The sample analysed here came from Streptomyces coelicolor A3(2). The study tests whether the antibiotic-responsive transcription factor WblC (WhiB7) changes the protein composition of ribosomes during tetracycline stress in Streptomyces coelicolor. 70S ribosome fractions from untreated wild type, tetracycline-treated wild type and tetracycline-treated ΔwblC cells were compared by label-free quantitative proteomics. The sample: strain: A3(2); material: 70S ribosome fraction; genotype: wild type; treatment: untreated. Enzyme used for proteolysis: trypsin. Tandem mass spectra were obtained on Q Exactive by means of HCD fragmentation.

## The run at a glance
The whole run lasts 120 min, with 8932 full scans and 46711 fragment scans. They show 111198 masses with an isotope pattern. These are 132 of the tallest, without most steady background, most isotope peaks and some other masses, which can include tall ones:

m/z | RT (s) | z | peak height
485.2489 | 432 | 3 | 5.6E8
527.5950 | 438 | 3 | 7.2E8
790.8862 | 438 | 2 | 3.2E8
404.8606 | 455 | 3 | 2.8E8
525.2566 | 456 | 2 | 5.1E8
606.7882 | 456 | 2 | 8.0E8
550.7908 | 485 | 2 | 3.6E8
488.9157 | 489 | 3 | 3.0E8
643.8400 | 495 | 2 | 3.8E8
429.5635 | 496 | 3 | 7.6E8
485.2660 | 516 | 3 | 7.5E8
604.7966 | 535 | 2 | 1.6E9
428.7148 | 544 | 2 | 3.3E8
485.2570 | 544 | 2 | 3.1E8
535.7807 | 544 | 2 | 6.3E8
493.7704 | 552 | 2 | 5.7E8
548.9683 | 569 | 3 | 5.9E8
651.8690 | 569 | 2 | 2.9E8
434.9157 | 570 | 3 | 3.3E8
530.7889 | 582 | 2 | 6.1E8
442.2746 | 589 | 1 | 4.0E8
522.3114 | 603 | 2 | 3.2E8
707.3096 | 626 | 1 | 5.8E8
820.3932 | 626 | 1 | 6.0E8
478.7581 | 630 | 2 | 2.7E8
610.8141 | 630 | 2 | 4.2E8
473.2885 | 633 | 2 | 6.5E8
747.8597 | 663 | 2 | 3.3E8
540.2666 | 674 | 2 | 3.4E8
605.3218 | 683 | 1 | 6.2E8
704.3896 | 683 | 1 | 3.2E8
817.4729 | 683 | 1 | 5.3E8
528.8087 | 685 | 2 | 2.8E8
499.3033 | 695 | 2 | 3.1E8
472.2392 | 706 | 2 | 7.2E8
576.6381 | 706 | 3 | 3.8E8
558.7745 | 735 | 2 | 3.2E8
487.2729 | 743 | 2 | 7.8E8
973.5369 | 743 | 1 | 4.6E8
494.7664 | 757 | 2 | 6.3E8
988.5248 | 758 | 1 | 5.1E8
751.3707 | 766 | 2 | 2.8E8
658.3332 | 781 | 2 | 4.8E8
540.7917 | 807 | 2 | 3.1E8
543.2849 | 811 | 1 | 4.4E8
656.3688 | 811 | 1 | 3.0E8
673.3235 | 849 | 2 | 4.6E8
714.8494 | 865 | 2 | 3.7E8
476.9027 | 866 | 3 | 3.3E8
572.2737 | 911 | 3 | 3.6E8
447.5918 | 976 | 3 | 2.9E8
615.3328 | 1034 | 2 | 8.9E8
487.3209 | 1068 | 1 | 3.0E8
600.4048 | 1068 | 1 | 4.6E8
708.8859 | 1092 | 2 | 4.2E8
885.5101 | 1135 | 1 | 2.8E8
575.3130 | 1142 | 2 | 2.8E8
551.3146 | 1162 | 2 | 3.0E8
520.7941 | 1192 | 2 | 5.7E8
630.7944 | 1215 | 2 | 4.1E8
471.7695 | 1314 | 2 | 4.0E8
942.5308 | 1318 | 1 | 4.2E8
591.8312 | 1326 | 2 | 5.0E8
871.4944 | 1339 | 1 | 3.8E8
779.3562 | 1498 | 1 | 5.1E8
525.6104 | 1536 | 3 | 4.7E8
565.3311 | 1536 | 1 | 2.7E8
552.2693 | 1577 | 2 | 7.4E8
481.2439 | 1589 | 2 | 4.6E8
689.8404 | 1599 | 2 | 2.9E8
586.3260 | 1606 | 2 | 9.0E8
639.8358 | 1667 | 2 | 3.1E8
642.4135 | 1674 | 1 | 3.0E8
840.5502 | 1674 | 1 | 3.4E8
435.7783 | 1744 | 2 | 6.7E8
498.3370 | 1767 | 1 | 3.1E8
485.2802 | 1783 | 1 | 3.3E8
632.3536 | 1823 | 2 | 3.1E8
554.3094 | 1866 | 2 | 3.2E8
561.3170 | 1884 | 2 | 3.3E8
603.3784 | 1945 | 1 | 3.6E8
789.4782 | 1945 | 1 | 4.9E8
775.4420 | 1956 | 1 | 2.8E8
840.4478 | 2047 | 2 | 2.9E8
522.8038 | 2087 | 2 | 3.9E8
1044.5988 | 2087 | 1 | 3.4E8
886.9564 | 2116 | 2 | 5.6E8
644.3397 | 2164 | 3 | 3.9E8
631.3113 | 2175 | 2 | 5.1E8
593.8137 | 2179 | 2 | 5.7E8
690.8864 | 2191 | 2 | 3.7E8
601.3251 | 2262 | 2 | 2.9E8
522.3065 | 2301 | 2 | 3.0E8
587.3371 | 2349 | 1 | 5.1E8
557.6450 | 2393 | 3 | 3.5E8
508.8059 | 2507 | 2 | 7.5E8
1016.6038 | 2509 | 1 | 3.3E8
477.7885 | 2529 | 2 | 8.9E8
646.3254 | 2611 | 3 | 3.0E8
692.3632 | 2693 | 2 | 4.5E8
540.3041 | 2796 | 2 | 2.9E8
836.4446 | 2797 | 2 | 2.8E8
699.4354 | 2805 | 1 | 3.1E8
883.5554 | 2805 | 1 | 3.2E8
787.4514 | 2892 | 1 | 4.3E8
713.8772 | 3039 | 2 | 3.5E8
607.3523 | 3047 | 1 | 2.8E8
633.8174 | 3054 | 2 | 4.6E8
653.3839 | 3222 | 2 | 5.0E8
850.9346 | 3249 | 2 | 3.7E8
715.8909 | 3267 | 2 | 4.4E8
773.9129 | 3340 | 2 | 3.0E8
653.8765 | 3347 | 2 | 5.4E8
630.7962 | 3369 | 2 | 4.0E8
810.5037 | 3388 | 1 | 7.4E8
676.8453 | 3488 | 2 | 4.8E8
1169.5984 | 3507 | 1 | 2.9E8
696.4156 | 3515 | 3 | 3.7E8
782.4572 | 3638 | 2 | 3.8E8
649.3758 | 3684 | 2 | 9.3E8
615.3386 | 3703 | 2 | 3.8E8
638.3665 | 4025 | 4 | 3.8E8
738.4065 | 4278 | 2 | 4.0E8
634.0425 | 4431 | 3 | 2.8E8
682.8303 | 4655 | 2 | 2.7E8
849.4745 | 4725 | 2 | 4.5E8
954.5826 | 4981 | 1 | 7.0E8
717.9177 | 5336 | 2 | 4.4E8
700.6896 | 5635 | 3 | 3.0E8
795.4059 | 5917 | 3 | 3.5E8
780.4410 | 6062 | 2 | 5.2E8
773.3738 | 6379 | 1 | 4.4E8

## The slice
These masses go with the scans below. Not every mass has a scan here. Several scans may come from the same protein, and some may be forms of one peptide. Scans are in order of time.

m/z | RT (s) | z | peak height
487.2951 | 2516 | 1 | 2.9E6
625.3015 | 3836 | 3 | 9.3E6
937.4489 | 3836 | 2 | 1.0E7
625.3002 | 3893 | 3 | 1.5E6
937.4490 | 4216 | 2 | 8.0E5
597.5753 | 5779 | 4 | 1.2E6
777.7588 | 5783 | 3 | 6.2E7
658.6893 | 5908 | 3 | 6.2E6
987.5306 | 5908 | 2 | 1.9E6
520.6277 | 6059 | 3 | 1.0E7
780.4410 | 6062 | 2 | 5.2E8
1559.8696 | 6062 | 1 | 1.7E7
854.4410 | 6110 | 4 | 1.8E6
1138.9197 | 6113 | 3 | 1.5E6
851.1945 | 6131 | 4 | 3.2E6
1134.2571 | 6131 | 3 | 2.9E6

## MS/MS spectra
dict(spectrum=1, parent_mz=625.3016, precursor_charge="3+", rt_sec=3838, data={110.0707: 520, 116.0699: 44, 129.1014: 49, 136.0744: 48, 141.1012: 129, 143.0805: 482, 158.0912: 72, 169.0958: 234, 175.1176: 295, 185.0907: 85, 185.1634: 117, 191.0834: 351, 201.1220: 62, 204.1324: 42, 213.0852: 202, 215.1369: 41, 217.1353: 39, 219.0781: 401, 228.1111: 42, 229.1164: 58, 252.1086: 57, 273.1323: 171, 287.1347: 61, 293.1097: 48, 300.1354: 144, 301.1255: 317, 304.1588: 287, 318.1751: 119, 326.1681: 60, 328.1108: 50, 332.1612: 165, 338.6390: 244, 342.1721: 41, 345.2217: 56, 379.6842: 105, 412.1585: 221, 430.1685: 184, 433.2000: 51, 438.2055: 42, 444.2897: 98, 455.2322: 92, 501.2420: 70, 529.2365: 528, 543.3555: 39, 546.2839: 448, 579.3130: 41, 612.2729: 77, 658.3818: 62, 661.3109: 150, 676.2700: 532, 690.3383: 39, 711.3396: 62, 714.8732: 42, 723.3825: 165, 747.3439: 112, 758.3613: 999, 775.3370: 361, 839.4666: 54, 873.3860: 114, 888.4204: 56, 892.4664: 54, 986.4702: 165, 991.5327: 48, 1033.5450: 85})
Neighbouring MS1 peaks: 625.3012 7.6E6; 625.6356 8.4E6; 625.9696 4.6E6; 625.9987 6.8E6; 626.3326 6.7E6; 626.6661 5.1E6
Annotation: 758.3613 = y6 | 676.2700 = b5 | 529.2365 = b4 | 110.0707 = immonium H | 546.2839 = y4 | 775.3370 = b6 | 301.1255 = b2 | 175.1176 = y1 | 304.1588 = y2 | 338.6390 = b5^2 | 412.1585 = b3-H2O | 213.0852 = internal DP | 430.1685 = b3 | 273.1323 = a2 | 986.4702 = y8 | 661.3109 = y5 | 873.3860 = y7 | 747.3439 = a6 | 379.6842 = y6^2 | 185.0907 = internal DP-CO | 612.2729 = b5-CH4SO | 158.0912 = y1-NH3 | 501.2420 = a4 | 711.3396 = b6-CH4SO | 201.1220 = internal EV-CO | 287.1347 = y2-NH3 | 326.1681 = internal LDP | 229.1164 = internal EV | 888.4204 = b7 | 433.2000 = y3 | 328.1108 = internal DPD | 293.1097 = internal YE | 136.0744 = immonium Y
Likeliest peptide: HYEVM(ox)VILDPDLEER
Assignment confidence: 0.99
Source protein: Small ribosomal subunit protein bS6 (rpsF, Q9X8U2)

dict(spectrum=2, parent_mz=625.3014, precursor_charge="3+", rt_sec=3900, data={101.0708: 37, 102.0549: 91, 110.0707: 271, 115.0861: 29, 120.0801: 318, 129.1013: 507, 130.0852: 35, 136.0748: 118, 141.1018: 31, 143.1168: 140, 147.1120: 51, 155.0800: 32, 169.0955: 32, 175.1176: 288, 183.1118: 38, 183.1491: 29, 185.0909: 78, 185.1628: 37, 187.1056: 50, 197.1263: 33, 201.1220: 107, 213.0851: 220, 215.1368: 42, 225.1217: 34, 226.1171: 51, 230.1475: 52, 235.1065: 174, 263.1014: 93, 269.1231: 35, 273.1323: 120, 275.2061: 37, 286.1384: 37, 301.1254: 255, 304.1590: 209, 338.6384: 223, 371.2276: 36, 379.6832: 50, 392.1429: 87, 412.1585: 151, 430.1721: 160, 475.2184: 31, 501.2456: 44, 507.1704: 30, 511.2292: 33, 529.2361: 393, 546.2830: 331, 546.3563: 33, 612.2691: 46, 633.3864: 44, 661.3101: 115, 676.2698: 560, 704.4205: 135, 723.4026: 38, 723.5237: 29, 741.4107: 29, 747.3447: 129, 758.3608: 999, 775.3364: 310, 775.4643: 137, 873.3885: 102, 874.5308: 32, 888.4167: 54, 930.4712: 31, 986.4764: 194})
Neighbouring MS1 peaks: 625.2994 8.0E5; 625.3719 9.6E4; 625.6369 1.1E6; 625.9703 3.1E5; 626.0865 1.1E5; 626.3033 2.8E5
The same precursor as scan 1. Shared peaks include that scan's y1, y2, y4, y5, y6, y6^2, y7 and y8.
Annotation: 758.3608 = y6 | 676.2698 = b5 | 529.2361 = b4 | 546.2830 = y4 | 775.3364 = b6 | 175.1176 = y1 | 110.0707 = immonium H | 301.1254 = b2 | 338.6384 = b5^2 | 213.0851 = internal DP | 304.1590 = y2 | 986.4764 = y8 | 430.1721 = b3 | 412.1585 = b3-H2O | 747.3447 = a6 | 273.1323 = a2 | 136.0748 = immonium Y | 661.3101 = y5 | 873.3885 = y7 | 102.0549 = immonium E | 185.0909 = internal DP-CO | 888.4167 = b7 | 379.6832 = y6^2 | 612.2691 = b5-CH4SO | 511.2292 = b4-H2O | 475.2184 = internal EVM(ox)V
Likeliest peptide: HYEVM(ox)VILDPDLEER
Assignment confidence: 0.99
Source protein: Small ribosomal subunit protein bS6 (rpsF, Q9X8U2)

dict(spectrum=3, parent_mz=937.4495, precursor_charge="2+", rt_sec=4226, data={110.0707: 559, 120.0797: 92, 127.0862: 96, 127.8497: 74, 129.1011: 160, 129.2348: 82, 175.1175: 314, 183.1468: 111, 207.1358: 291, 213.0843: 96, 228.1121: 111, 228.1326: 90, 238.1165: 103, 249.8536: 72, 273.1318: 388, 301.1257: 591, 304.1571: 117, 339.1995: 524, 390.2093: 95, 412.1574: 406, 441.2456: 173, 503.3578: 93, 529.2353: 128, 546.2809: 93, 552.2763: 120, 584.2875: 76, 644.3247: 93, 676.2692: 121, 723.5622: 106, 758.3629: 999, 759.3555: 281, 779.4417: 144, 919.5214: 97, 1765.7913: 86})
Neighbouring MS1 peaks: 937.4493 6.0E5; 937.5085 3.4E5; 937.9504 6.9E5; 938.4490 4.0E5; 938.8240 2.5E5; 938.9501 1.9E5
The same neutral mass as scan 1, at another charge, but 6 min later. The peaks in common include that scan's b2, b4, b5, y1, y2, y4 and y6.
Annotation: 758.3629 = y6 | 301.1257 = b2 | 110.0707 = immonium H | 412.1574 = b3-H2O | 273.1318 = a2 | 175.1175 = y1 | 529.2353 = b4 | 676.2692 = b5 | 304.1571 = y2 | 213.0843 = internal DP | 546.2809 = y4
Likeliest peptide: HYEVM(ox)VILDPDLEER
Assignment confidence: 0.99
Source protein: Small ribosomal subunit protein bS6 (rpsF, Q9X8U2)

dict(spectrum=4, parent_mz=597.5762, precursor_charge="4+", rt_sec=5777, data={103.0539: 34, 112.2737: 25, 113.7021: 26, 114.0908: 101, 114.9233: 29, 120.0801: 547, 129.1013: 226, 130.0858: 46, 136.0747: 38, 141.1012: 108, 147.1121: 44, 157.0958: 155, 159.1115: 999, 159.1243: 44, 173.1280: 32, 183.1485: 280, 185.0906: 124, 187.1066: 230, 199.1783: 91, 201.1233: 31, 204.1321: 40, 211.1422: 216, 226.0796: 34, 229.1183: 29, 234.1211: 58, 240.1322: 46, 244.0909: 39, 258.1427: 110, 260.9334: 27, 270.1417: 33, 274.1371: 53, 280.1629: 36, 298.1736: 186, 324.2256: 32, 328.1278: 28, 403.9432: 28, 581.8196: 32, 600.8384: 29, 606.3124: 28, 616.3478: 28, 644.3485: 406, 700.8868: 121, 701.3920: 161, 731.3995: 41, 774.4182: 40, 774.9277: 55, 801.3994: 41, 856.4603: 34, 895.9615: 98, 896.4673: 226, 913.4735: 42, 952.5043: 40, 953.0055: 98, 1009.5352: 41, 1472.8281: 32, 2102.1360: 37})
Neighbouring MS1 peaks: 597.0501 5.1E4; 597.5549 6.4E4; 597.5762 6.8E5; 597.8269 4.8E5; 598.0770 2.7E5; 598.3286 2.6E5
Annotation: 159.1115 = a2 | 120.0801 = immonium F | 644.3485 = y12^2 | 183.1485 = internal PL-CO | 187.1066 = b2 | 129.1013 = y1-H2O | 211.1422 = internal PL | 298.1736 = internal SPL | 701.3920 = y13^2 M+1 | 157.0958 = internal SP-CO | 185.0906 = internal SP | 700.8868 = y13^2 | 258.1427 = y2-H2O | 895.9615 = y16^2 | 274.1371 = b3 | 130.0858 = y1-NH3 | 147.1121 = y1 | 731.3995 = y7 | 774.4182 = y14^2 | 952.5043 = y17^2 | 244.0909 = internal EN | 280.1629 = internal SPL-H2O | 226.0796 = internal EN-H2O | 173.1280 = internal LS-CO | 324.2256 = internal PLI | 201.1233 = internal LS | 229.1183 = internal VE | 600.8384 = y11^2
Likeliest peptide: SVSPLIENFLSVVRDGGGK(cam)VEK
Assignment confidence: 0.35
Source protein: Small ribosomal subunit protein bS6 (rpsF, Q9X8U2), if the peptide is right

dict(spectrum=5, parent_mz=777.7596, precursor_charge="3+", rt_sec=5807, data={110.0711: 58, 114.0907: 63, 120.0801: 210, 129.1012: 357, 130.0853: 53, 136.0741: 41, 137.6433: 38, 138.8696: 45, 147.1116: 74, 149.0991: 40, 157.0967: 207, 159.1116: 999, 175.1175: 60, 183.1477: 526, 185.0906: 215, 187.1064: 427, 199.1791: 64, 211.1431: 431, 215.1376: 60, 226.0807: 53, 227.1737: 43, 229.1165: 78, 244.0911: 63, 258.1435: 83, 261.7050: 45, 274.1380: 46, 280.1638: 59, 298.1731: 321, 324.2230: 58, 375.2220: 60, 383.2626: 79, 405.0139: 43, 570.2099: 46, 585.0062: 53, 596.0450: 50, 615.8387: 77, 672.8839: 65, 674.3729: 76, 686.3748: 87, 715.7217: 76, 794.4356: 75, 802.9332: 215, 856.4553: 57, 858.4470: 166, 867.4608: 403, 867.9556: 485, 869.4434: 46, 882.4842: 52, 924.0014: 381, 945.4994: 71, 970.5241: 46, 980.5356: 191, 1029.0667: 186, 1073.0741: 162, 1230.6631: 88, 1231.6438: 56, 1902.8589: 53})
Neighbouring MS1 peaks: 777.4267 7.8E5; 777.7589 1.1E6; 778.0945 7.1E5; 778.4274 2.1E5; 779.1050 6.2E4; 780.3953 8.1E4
Annotation: 159.1116 = a2 | 183.1477 = internal PL-CO | 867.9556 = y16^2 M+1 | 211.1431 = internal PL | 187.1064 = b2 | 867.4608 = y16^2 | 924.0014 = y17^2 | 129.1012 = y1-H2O | 298.1731 = internal SPL | 185.0906 = internal SP | 802.9332 = y15^2 | 120.0801 = immonium F | 157.0967 = internal SP-CO | 980.5356 = y18^2 | 1029.0667 = y19^2 | 858.4470 = y16-H2O^2 | 1230.6631 = y12 | 686.3748 = y19^3 | 258.1435 = y2-H2O | 229.1165 = internal VE | 615.8387 = y12^2 | 674.3729 = y7 | 794.4356 = y15-NH3^2 | 147.1116 = y1 | 945.4994 = y9 | 199.1791 = internal LI-CO | 244.0911 = internal EN | 375.2220 = y3 | 280.1638 = internal SPL-H2O | 324.2230 = internal PLI | 226.0807 = internal EN-H2O | 130.0853 = y1-NH3 | 274.1380 = b3 | 227.1737 = internal LI
Likeliest peptide: SVSPLIENFLSVVRDGGGKVEK with an M+1 precursor
Assignment confidence: 0.99
Source protein: Small ribosomal subunit protein bS6 (rpsF, Q9X8U2)

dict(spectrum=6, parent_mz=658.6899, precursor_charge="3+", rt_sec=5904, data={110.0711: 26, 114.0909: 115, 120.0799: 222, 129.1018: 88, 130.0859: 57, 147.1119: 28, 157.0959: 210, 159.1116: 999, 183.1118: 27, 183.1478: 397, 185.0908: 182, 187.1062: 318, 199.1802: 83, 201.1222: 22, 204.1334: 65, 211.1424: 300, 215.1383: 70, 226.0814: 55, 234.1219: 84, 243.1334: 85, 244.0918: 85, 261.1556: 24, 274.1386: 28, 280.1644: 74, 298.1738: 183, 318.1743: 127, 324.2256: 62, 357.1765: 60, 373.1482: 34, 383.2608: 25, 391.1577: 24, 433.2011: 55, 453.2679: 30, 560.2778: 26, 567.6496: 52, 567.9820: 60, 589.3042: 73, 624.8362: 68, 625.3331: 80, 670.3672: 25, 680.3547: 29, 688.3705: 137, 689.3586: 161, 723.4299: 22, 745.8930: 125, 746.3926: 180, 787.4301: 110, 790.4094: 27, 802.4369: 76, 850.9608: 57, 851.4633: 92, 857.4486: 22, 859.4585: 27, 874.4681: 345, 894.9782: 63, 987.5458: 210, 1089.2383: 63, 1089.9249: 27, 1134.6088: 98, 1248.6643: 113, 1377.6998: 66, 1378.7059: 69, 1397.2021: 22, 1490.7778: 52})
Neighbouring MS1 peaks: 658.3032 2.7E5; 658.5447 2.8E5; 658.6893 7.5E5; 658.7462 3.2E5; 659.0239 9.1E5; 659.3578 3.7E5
Annotation: 159.1116 = a2 | 183.1478 = internal PL-CO | 874.4681 = y9 | 187.1062 = b2 | 211.1424 = internal PL | 120.0799 = immonium F | 157.0959 = internal SP-CO | 987.5458 = y10 | 298.1738 = internal SPL | 185.0908 = internal SP | 746.3926 = y14^2 M+1 | 689.3586 = y13^2 | 688.3705 = y7 | 318.1743 = y4 | 745.8930 = y14^2 | 1248.6643 = y12 | 787.4301 = y8 | 1134.6088 = y11 | 851.4633 = y16^2 M+1 | 129.1018 = y1-H2O | 244.0918 = internal EN | 243.1334 = internal IE | 625.3331 = y12^2 M+1 | 802.4369 = y15^2 | 280.1644 = internal SPL-H2O | 589.3042 = y6 | 215.1383 = internal IE-CO | 1378.7059 = y13 M+1 | 624.8362 = y12^2 | 1377.6998 = y13 | 204.1334 = y2 | 324.2256 = internal PLI | 357.1765 = internal IEN | 130.0859 = y1-NH3 | 850.9608 = y16^2 | 226.0814 = internal EN-H2O | 433.2011 = y5 | 1490.7778 = y14 | 373.1482 = internal ENF-H2O | 453.2679 = internal PLIE | 680.3547 = y13-H2O^2 | 274.1386 = b3 | 147.1119 = y1 | 183.1118 = internal LS-H2O | 670.3672 = y7-H2O | 261.1556 = y3 | 391.1577 = internal ENF | 201.1222 = internal LS | 857.4486 = b16^2
Likeliest peptide: SVSPLIENFLSVVRDGGGK
Assignment confidence: 0.99
Source protein: Small ribosomal subunit protein bS6 (rpsF, Q9X8U2)

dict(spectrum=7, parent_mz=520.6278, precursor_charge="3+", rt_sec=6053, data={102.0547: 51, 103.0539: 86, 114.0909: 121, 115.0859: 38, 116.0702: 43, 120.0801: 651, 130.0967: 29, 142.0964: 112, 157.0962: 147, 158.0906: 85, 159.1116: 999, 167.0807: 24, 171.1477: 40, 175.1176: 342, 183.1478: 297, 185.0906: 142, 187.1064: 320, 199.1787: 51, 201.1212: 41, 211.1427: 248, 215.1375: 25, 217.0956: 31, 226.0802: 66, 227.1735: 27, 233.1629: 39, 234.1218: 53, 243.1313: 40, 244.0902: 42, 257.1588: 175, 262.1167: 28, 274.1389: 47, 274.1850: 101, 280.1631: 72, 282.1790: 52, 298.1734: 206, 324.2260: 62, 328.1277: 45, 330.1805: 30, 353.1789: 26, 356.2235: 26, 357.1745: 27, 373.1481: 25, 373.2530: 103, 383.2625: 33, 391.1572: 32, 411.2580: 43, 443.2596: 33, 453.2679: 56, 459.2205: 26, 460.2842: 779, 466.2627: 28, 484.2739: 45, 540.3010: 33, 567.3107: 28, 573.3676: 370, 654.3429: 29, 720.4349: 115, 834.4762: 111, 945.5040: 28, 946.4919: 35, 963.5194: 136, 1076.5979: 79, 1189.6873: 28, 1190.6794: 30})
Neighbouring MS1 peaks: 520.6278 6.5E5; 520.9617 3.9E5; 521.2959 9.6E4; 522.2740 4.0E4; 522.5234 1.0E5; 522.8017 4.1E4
Compared with scan 6, the neutral mass is about 414.19 Da lighter. The peaks in common include that scan's b2 and b3. Shifted by that mass: that scan's y6 to 175.1176 (y1 here), y7 to 274.1850 (y2 here), y8 to 373.2530 (y3 here), y9 to 460.2842 (y4 here), y10 to 573.3676 (y5 here).
Annotation: 159.1116 = a2 | 460.2842 = y4 | 120.0801 = immonium F | 573.3676 = y5 | 175.1176 = y1 | 187.1064 = b2 | 183.1478 = internal PL-CO | 211.1427 = internal PL | 298.1734 = internal SPL | 257.1588 = y2-NH3 | 157.0962 = internal SP-CO | 185.0906 = internal SP | 963.5194 = y8 | 720.4349 = y6 | 834.4762 = y7 | 373.2530 = y3 | 274.1850 = y2 | 158.0906 = y1-NH3 | 1076.5979 = y9 | 280.1631 = internal SPL-H2O | 226.0802 = internal EN-H2O | 324.2260 = internal PLI | 453.2679 = internal PLIE | 234.1218 = internal NF-CO | 102.0547 = immonium E | 199.1787 = internal LI-CO | 274.1389 = b3 | 484.2739 = b5 | 411.2580 = internal SPLI | 244.0902 = internal EN | 201.1212 = internal LS | 243.1313 = internal IE | 946.4919 = y8-NH3 | 443.2596 = y4-NH3 | 391.1572 = internal ENF | 567.3107 = internal PLIEN | 945.5040 = y8-H2O | 1189.6873 = y10 | 262.1167 = internal NF | 466.2627 = b5-H2O | 227.1735 = internal LI | 357.1745 = internal IEN | 353.1789 = b4-H2O | 356.2235 = y3-NH3 | 215.1375 = internal IE-CO | 373.1481 = internal ENF-H2O | 167.0807 = internal SP-H2O
Likeliest peptide: SVSPLIENFLSVVR
Assignment confidence: 0.99
Source protein: Small ribosomal subunit protein bS6 (rpsF, Q9X8U2)

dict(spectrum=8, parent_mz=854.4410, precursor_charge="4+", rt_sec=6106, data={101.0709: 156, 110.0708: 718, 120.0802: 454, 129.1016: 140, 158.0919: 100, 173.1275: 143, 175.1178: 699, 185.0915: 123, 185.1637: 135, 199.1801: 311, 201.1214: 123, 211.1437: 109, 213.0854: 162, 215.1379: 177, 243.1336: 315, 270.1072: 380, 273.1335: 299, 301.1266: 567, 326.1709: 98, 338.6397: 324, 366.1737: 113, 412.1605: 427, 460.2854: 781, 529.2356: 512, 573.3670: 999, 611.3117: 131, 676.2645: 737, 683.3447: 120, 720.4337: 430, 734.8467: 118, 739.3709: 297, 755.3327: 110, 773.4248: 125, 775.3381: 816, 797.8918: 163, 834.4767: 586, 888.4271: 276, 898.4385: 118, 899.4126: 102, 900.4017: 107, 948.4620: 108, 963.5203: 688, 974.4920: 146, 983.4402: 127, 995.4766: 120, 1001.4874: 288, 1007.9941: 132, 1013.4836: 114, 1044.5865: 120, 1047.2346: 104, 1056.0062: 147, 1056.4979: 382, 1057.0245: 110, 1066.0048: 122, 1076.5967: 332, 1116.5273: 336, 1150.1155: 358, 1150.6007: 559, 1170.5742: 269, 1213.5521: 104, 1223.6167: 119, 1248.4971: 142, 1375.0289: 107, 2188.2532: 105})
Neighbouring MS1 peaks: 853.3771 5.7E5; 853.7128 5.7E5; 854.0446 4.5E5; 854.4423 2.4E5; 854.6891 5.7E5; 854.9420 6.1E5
Compared with scan 3, the neutral mass is about 1540.85 Da heavier. The peaks in common include that scan's b2, b4, b5 and y1.
Annotation: 573.3670 = y5 | 775.3381 = b6 | 460.2854 = y4 | 676.2645 = b5 | 110.0708 = immonium H | 175.1178 = y1 | 963.5203 = y8 | 834.4767 = y7 | 301.1266 = b2 | 529.2356 = b4 | 120.0802 = immonium F | 720.4337 = y6 | 412.1605 = b3-H2O | 1056.4979 = b18-NH3^2 | 1150.1155 = y20^2 | 1116.5273 = b9 | 1076.5967 = y9 | 338.6397 = b5^2 | 243.1336 = internal LE | 273.1335 = a2 | 888.4271 = b7 | 215.1379 = internal LE-CO | 213.0854 = internal DP | 1056.0062 = b18-H2O^2 | 173.1275 = internal LS-CO | 201.1214 = internal LS | 185.0915 = internal SP | 211.1437 = internal PL | 158.0919 = y1-NH3 | 326.1709 = internal LDP
Likeliest peptide: HYEVM(ox)VILDPDLEERSVSPLIENFLSVVR
Assignment confidence: 0.90
Source protein: Small ribosomal subunit protein bS6 (rpsF, Q9X8U2)
Apparently also in the isolation window: DIHPEYVETQVSC(cam)TC(cam)GASFTTR/3 at m/z 853.38, with 366.1737 = b3 | 611.3117 = y5 | 739.3709 = y7 | 755.3327 = b6 | 983.4402 = b8

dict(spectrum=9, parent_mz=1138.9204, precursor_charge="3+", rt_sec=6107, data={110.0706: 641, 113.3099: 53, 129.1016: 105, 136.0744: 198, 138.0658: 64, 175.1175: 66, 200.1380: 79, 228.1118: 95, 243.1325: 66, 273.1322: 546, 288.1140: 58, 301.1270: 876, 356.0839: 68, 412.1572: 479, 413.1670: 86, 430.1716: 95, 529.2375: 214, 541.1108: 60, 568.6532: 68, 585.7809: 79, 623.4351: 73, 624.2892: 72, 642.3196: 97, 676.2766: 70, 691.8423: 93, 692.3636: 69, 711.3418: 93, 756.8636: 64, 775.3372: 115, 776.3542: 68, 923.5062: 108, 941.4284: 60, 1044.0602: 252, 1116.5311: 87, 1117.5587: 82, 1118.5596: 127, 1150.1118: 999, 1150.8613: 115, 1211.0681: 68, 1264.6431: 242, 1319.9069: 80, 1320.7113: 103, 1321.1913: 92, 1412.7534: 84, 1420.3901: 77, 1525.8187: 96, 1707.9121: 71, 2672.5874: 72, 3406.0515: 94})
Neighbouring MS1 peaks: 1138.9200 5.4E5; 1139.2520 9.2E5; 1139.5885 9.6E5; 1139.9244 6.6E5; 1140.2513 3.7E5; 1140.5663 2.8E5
The same neutral mass as scan 8, at another charge and at about the same time. The peaks in common include scan 8's b2, b4, b5, b6, b9, y1 and y20^2.
Annotation: 1150.1118 = y20^2 | 301.1270 = b2 | 110.0706 = immonium H | 273.1322 = a2 | 412.1572 = b3-H2O | 1044.0602 = y18^2 | 529.2375 = b4 | 136.0744 = immonium Y | 775.3372 = b6 | 1320.7113 = y23^2 | 430.1716 = b3 | 711.3418 = b6-CH4SO | 1116.5311 = b9 | 676.2766 = b5 | 175.1175 = y1 | 243.1325 = internal LE
Likeliest peptide: HYEVM(ox)VILDPDLEERSVSPLIENFLSVVR
Assignment confidence: 0.90
Source protein: Small ribosomal subunit protein bS6 (rpsF, Q9X8U2)

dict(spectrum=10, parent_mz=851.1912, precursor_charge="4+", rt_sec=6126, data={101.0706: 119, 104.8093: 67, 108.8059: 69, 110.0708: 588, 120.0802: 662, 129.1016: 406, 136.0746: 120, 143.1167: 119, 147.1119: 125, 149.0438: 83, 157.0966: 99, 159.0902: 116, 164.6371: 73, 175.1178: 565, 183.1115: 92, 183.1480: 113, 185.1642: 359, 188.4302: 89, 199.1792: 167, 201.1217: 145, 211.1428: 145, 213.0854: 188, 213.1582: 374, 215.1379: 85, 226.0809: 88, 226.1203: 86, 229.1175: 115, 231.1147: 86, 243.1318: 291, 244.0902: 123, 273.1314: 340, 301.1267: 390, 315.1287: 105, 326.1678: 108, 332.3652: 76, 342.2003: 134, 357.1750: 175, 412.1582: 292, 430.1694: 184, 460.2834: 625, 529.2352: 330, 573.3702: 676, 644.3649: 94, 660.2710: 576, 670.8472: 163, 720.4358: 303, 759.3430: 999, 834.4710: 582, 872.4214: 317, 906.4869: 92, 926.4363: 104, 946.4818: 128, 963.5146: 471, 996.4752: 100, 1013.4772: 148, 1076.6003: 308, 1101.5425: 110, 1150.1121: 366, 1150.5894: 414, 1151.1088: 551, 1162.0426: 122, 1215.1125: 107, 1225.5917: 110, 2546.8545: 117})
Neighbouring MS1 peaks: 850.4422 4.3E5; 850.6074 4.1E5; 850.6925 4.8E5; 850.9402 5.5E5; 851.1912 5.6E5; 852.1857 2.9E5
Annotation: 759.3430 = b6 | 573.3702 = y5 | 120.0802 = immonium F | 460.2834 = y4 | 110.0708 = immonium H | 834.4710 = y7 | 660.2710 = b5 | 175.1178 = y1 | 963.5146 = y8 | 301.1267 = b2 | 213.1582 = internal VI | 1150.1121 = y20^2 | 185.1642 = internal VI-CO | 273.1314 = a2 | 529.2352 = b4 | 872.4214 = b7 | 1076.6003 = y9 | 720.4358 = y6 | 412.1582 = b3-H2O | 243.1318 = internal LE | 213.0854 = internal DP | 430.1694 = b3 | 357.1750 = internal IEN | 1013.4772 = b17^2 | 201.1217 = internal LS | 211.1428 = internal PL | 342.2003 = internal ILD | 946.4818 = y8-NH3 | 244.0902 = internal EN | 136.0746 = immonium Y | 229.1175 = internal EV | 183.1480 = internal PL-CO | 326.1678 = internal LDP | 183.1115 = internal LS-H2O | 226.0809 = internal EN-H2O | 231.1147 = internal VM | 215.1379 = internal LE-CO
Likeliest peptide: HYEVMVILDPDLEERSVSPLIENFLSVVR with an M+3 precursor
Assignment confidence: 0.99
Source protein: Small ribosomal subunit protein bS6 (rpsF, Q9X8U2)

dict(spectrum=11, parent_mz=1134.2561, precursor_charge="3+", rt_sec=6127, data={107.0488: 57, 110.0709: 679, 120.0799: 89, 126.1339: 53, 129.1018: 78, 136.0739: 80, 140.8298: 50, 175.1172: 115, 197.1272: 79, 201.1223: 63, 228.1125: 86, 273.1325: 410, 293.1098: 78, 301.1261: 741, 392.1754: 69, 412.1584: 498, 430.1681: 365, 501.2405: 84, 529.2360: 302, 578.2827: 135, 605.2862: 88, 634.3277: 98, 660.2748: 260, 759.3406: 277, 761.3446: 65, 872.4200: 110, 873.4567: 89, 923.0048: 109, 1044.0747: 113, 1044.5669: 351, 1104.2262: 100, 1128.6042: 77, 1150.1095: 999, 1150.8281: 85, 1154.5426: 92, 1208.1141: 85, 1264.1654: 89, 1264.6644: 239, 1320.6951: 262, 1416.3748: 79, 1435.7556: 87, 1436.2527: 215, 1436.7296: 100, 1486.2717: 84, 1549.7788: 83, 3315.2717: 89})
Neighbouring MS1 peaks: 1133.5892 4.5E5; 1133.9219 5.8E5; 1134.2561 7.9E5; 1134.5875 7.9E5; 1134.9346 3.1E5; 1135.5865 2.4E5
Annotation: 1150.1095 = y20^2 | 301.1261 = b2 | 110.0709 = immonium H | 412.1584 = b3-H2O | 273.1325 = a2 | 430.1681 = b3 | 529.2360 = b4 | 759.3406 = b6 | 1320.6951 = y23^2 | 660.2748 = b5 | 1264.6644 = y22^2 M+1 | 1436.2527 = y25^2 M+1 | 175.1172 = y1 | 1044.0747 = y18^2 | 872.4200 = b7 | 923.0048 = y16^2 | 1264.1654 = y22^2 | 120.0799 = immonium F | 1435.7556 = y25^2 | 501.2405 = a4 | 136.0739 = immonium Y | 293.1098 = internal YE | 392.1754 = internal YEV | 201.1223 = internal LS
Likeliest peptide: HYEVMVILDPDLEERSVSPLIENFLSVVR with an M+2 precursor
Assignment confidence: 0.90
Source protein: Small ribosomal subunit protein bS6 (rpsF, Q9X8U2)

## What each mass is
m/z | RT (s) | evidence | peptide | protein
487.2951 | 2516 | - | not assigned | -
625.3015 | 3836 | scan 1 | HYEVM(ox)VILDPDLEER | rpsF
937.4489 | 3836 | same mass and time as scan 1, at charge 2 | HYEVM(ox)VILDPDLEER | rpsF
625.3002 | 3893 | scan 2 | HYEVM(ox)VILDPDLEER | rpsF
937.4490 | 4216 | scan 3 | HYEVM(ox)VILDPDLEER | rpsF
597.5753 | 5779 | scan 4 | SVSPLIENFLSVVRDGGGK(cam)VEK (only a guess) | rpsF, if the peptide is right
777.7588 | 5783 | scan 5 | SVSPLIENFLSVVRDGGGKVEK with an M+1 precursor | rpsF
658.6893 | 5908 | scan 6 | SVSPLIENFLSVVRDGGGK | rpsF
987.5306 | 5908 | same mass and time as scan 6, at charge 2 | SVSPLIENFLSVVRDGGGK | rpsF
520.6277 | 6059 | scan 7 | SVSPLIENFLSVVR | rpsF
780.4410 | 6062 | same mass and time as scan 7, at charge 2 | SVSPLIENFLSVVR | rpsF
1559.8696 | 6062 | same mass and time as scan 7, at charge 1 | SVSPLIENFLSVVR | rpsF
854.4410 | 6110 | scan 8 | HYEVM(ox)VILDPDLEERSVSPLIENFLSVVR | rpsF
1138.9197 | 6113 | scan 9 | HYEVM(ox)VILDPDLEERSVSPLIENFLSVVR | rpsF
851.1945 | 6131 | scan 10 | HYEVMVILDPDLEERSVSPLIENFLSVVR with an M+3 precursor | rpsF
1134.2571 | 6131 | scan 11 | HYEVMVILDPDLEERSVSPLIENFLSVVR with an M+2 precursor | rpsF

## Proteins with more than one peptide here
- Scans 1, 2, 3, 5, 6, 7, 8, 9, 10 and 11: 5 peptides of Small ribosomal subunit protein bS6 (rpsF, Q9X8U2). These scans cover residues 3-39 of its 96 residues. Scan 4 may belong here too.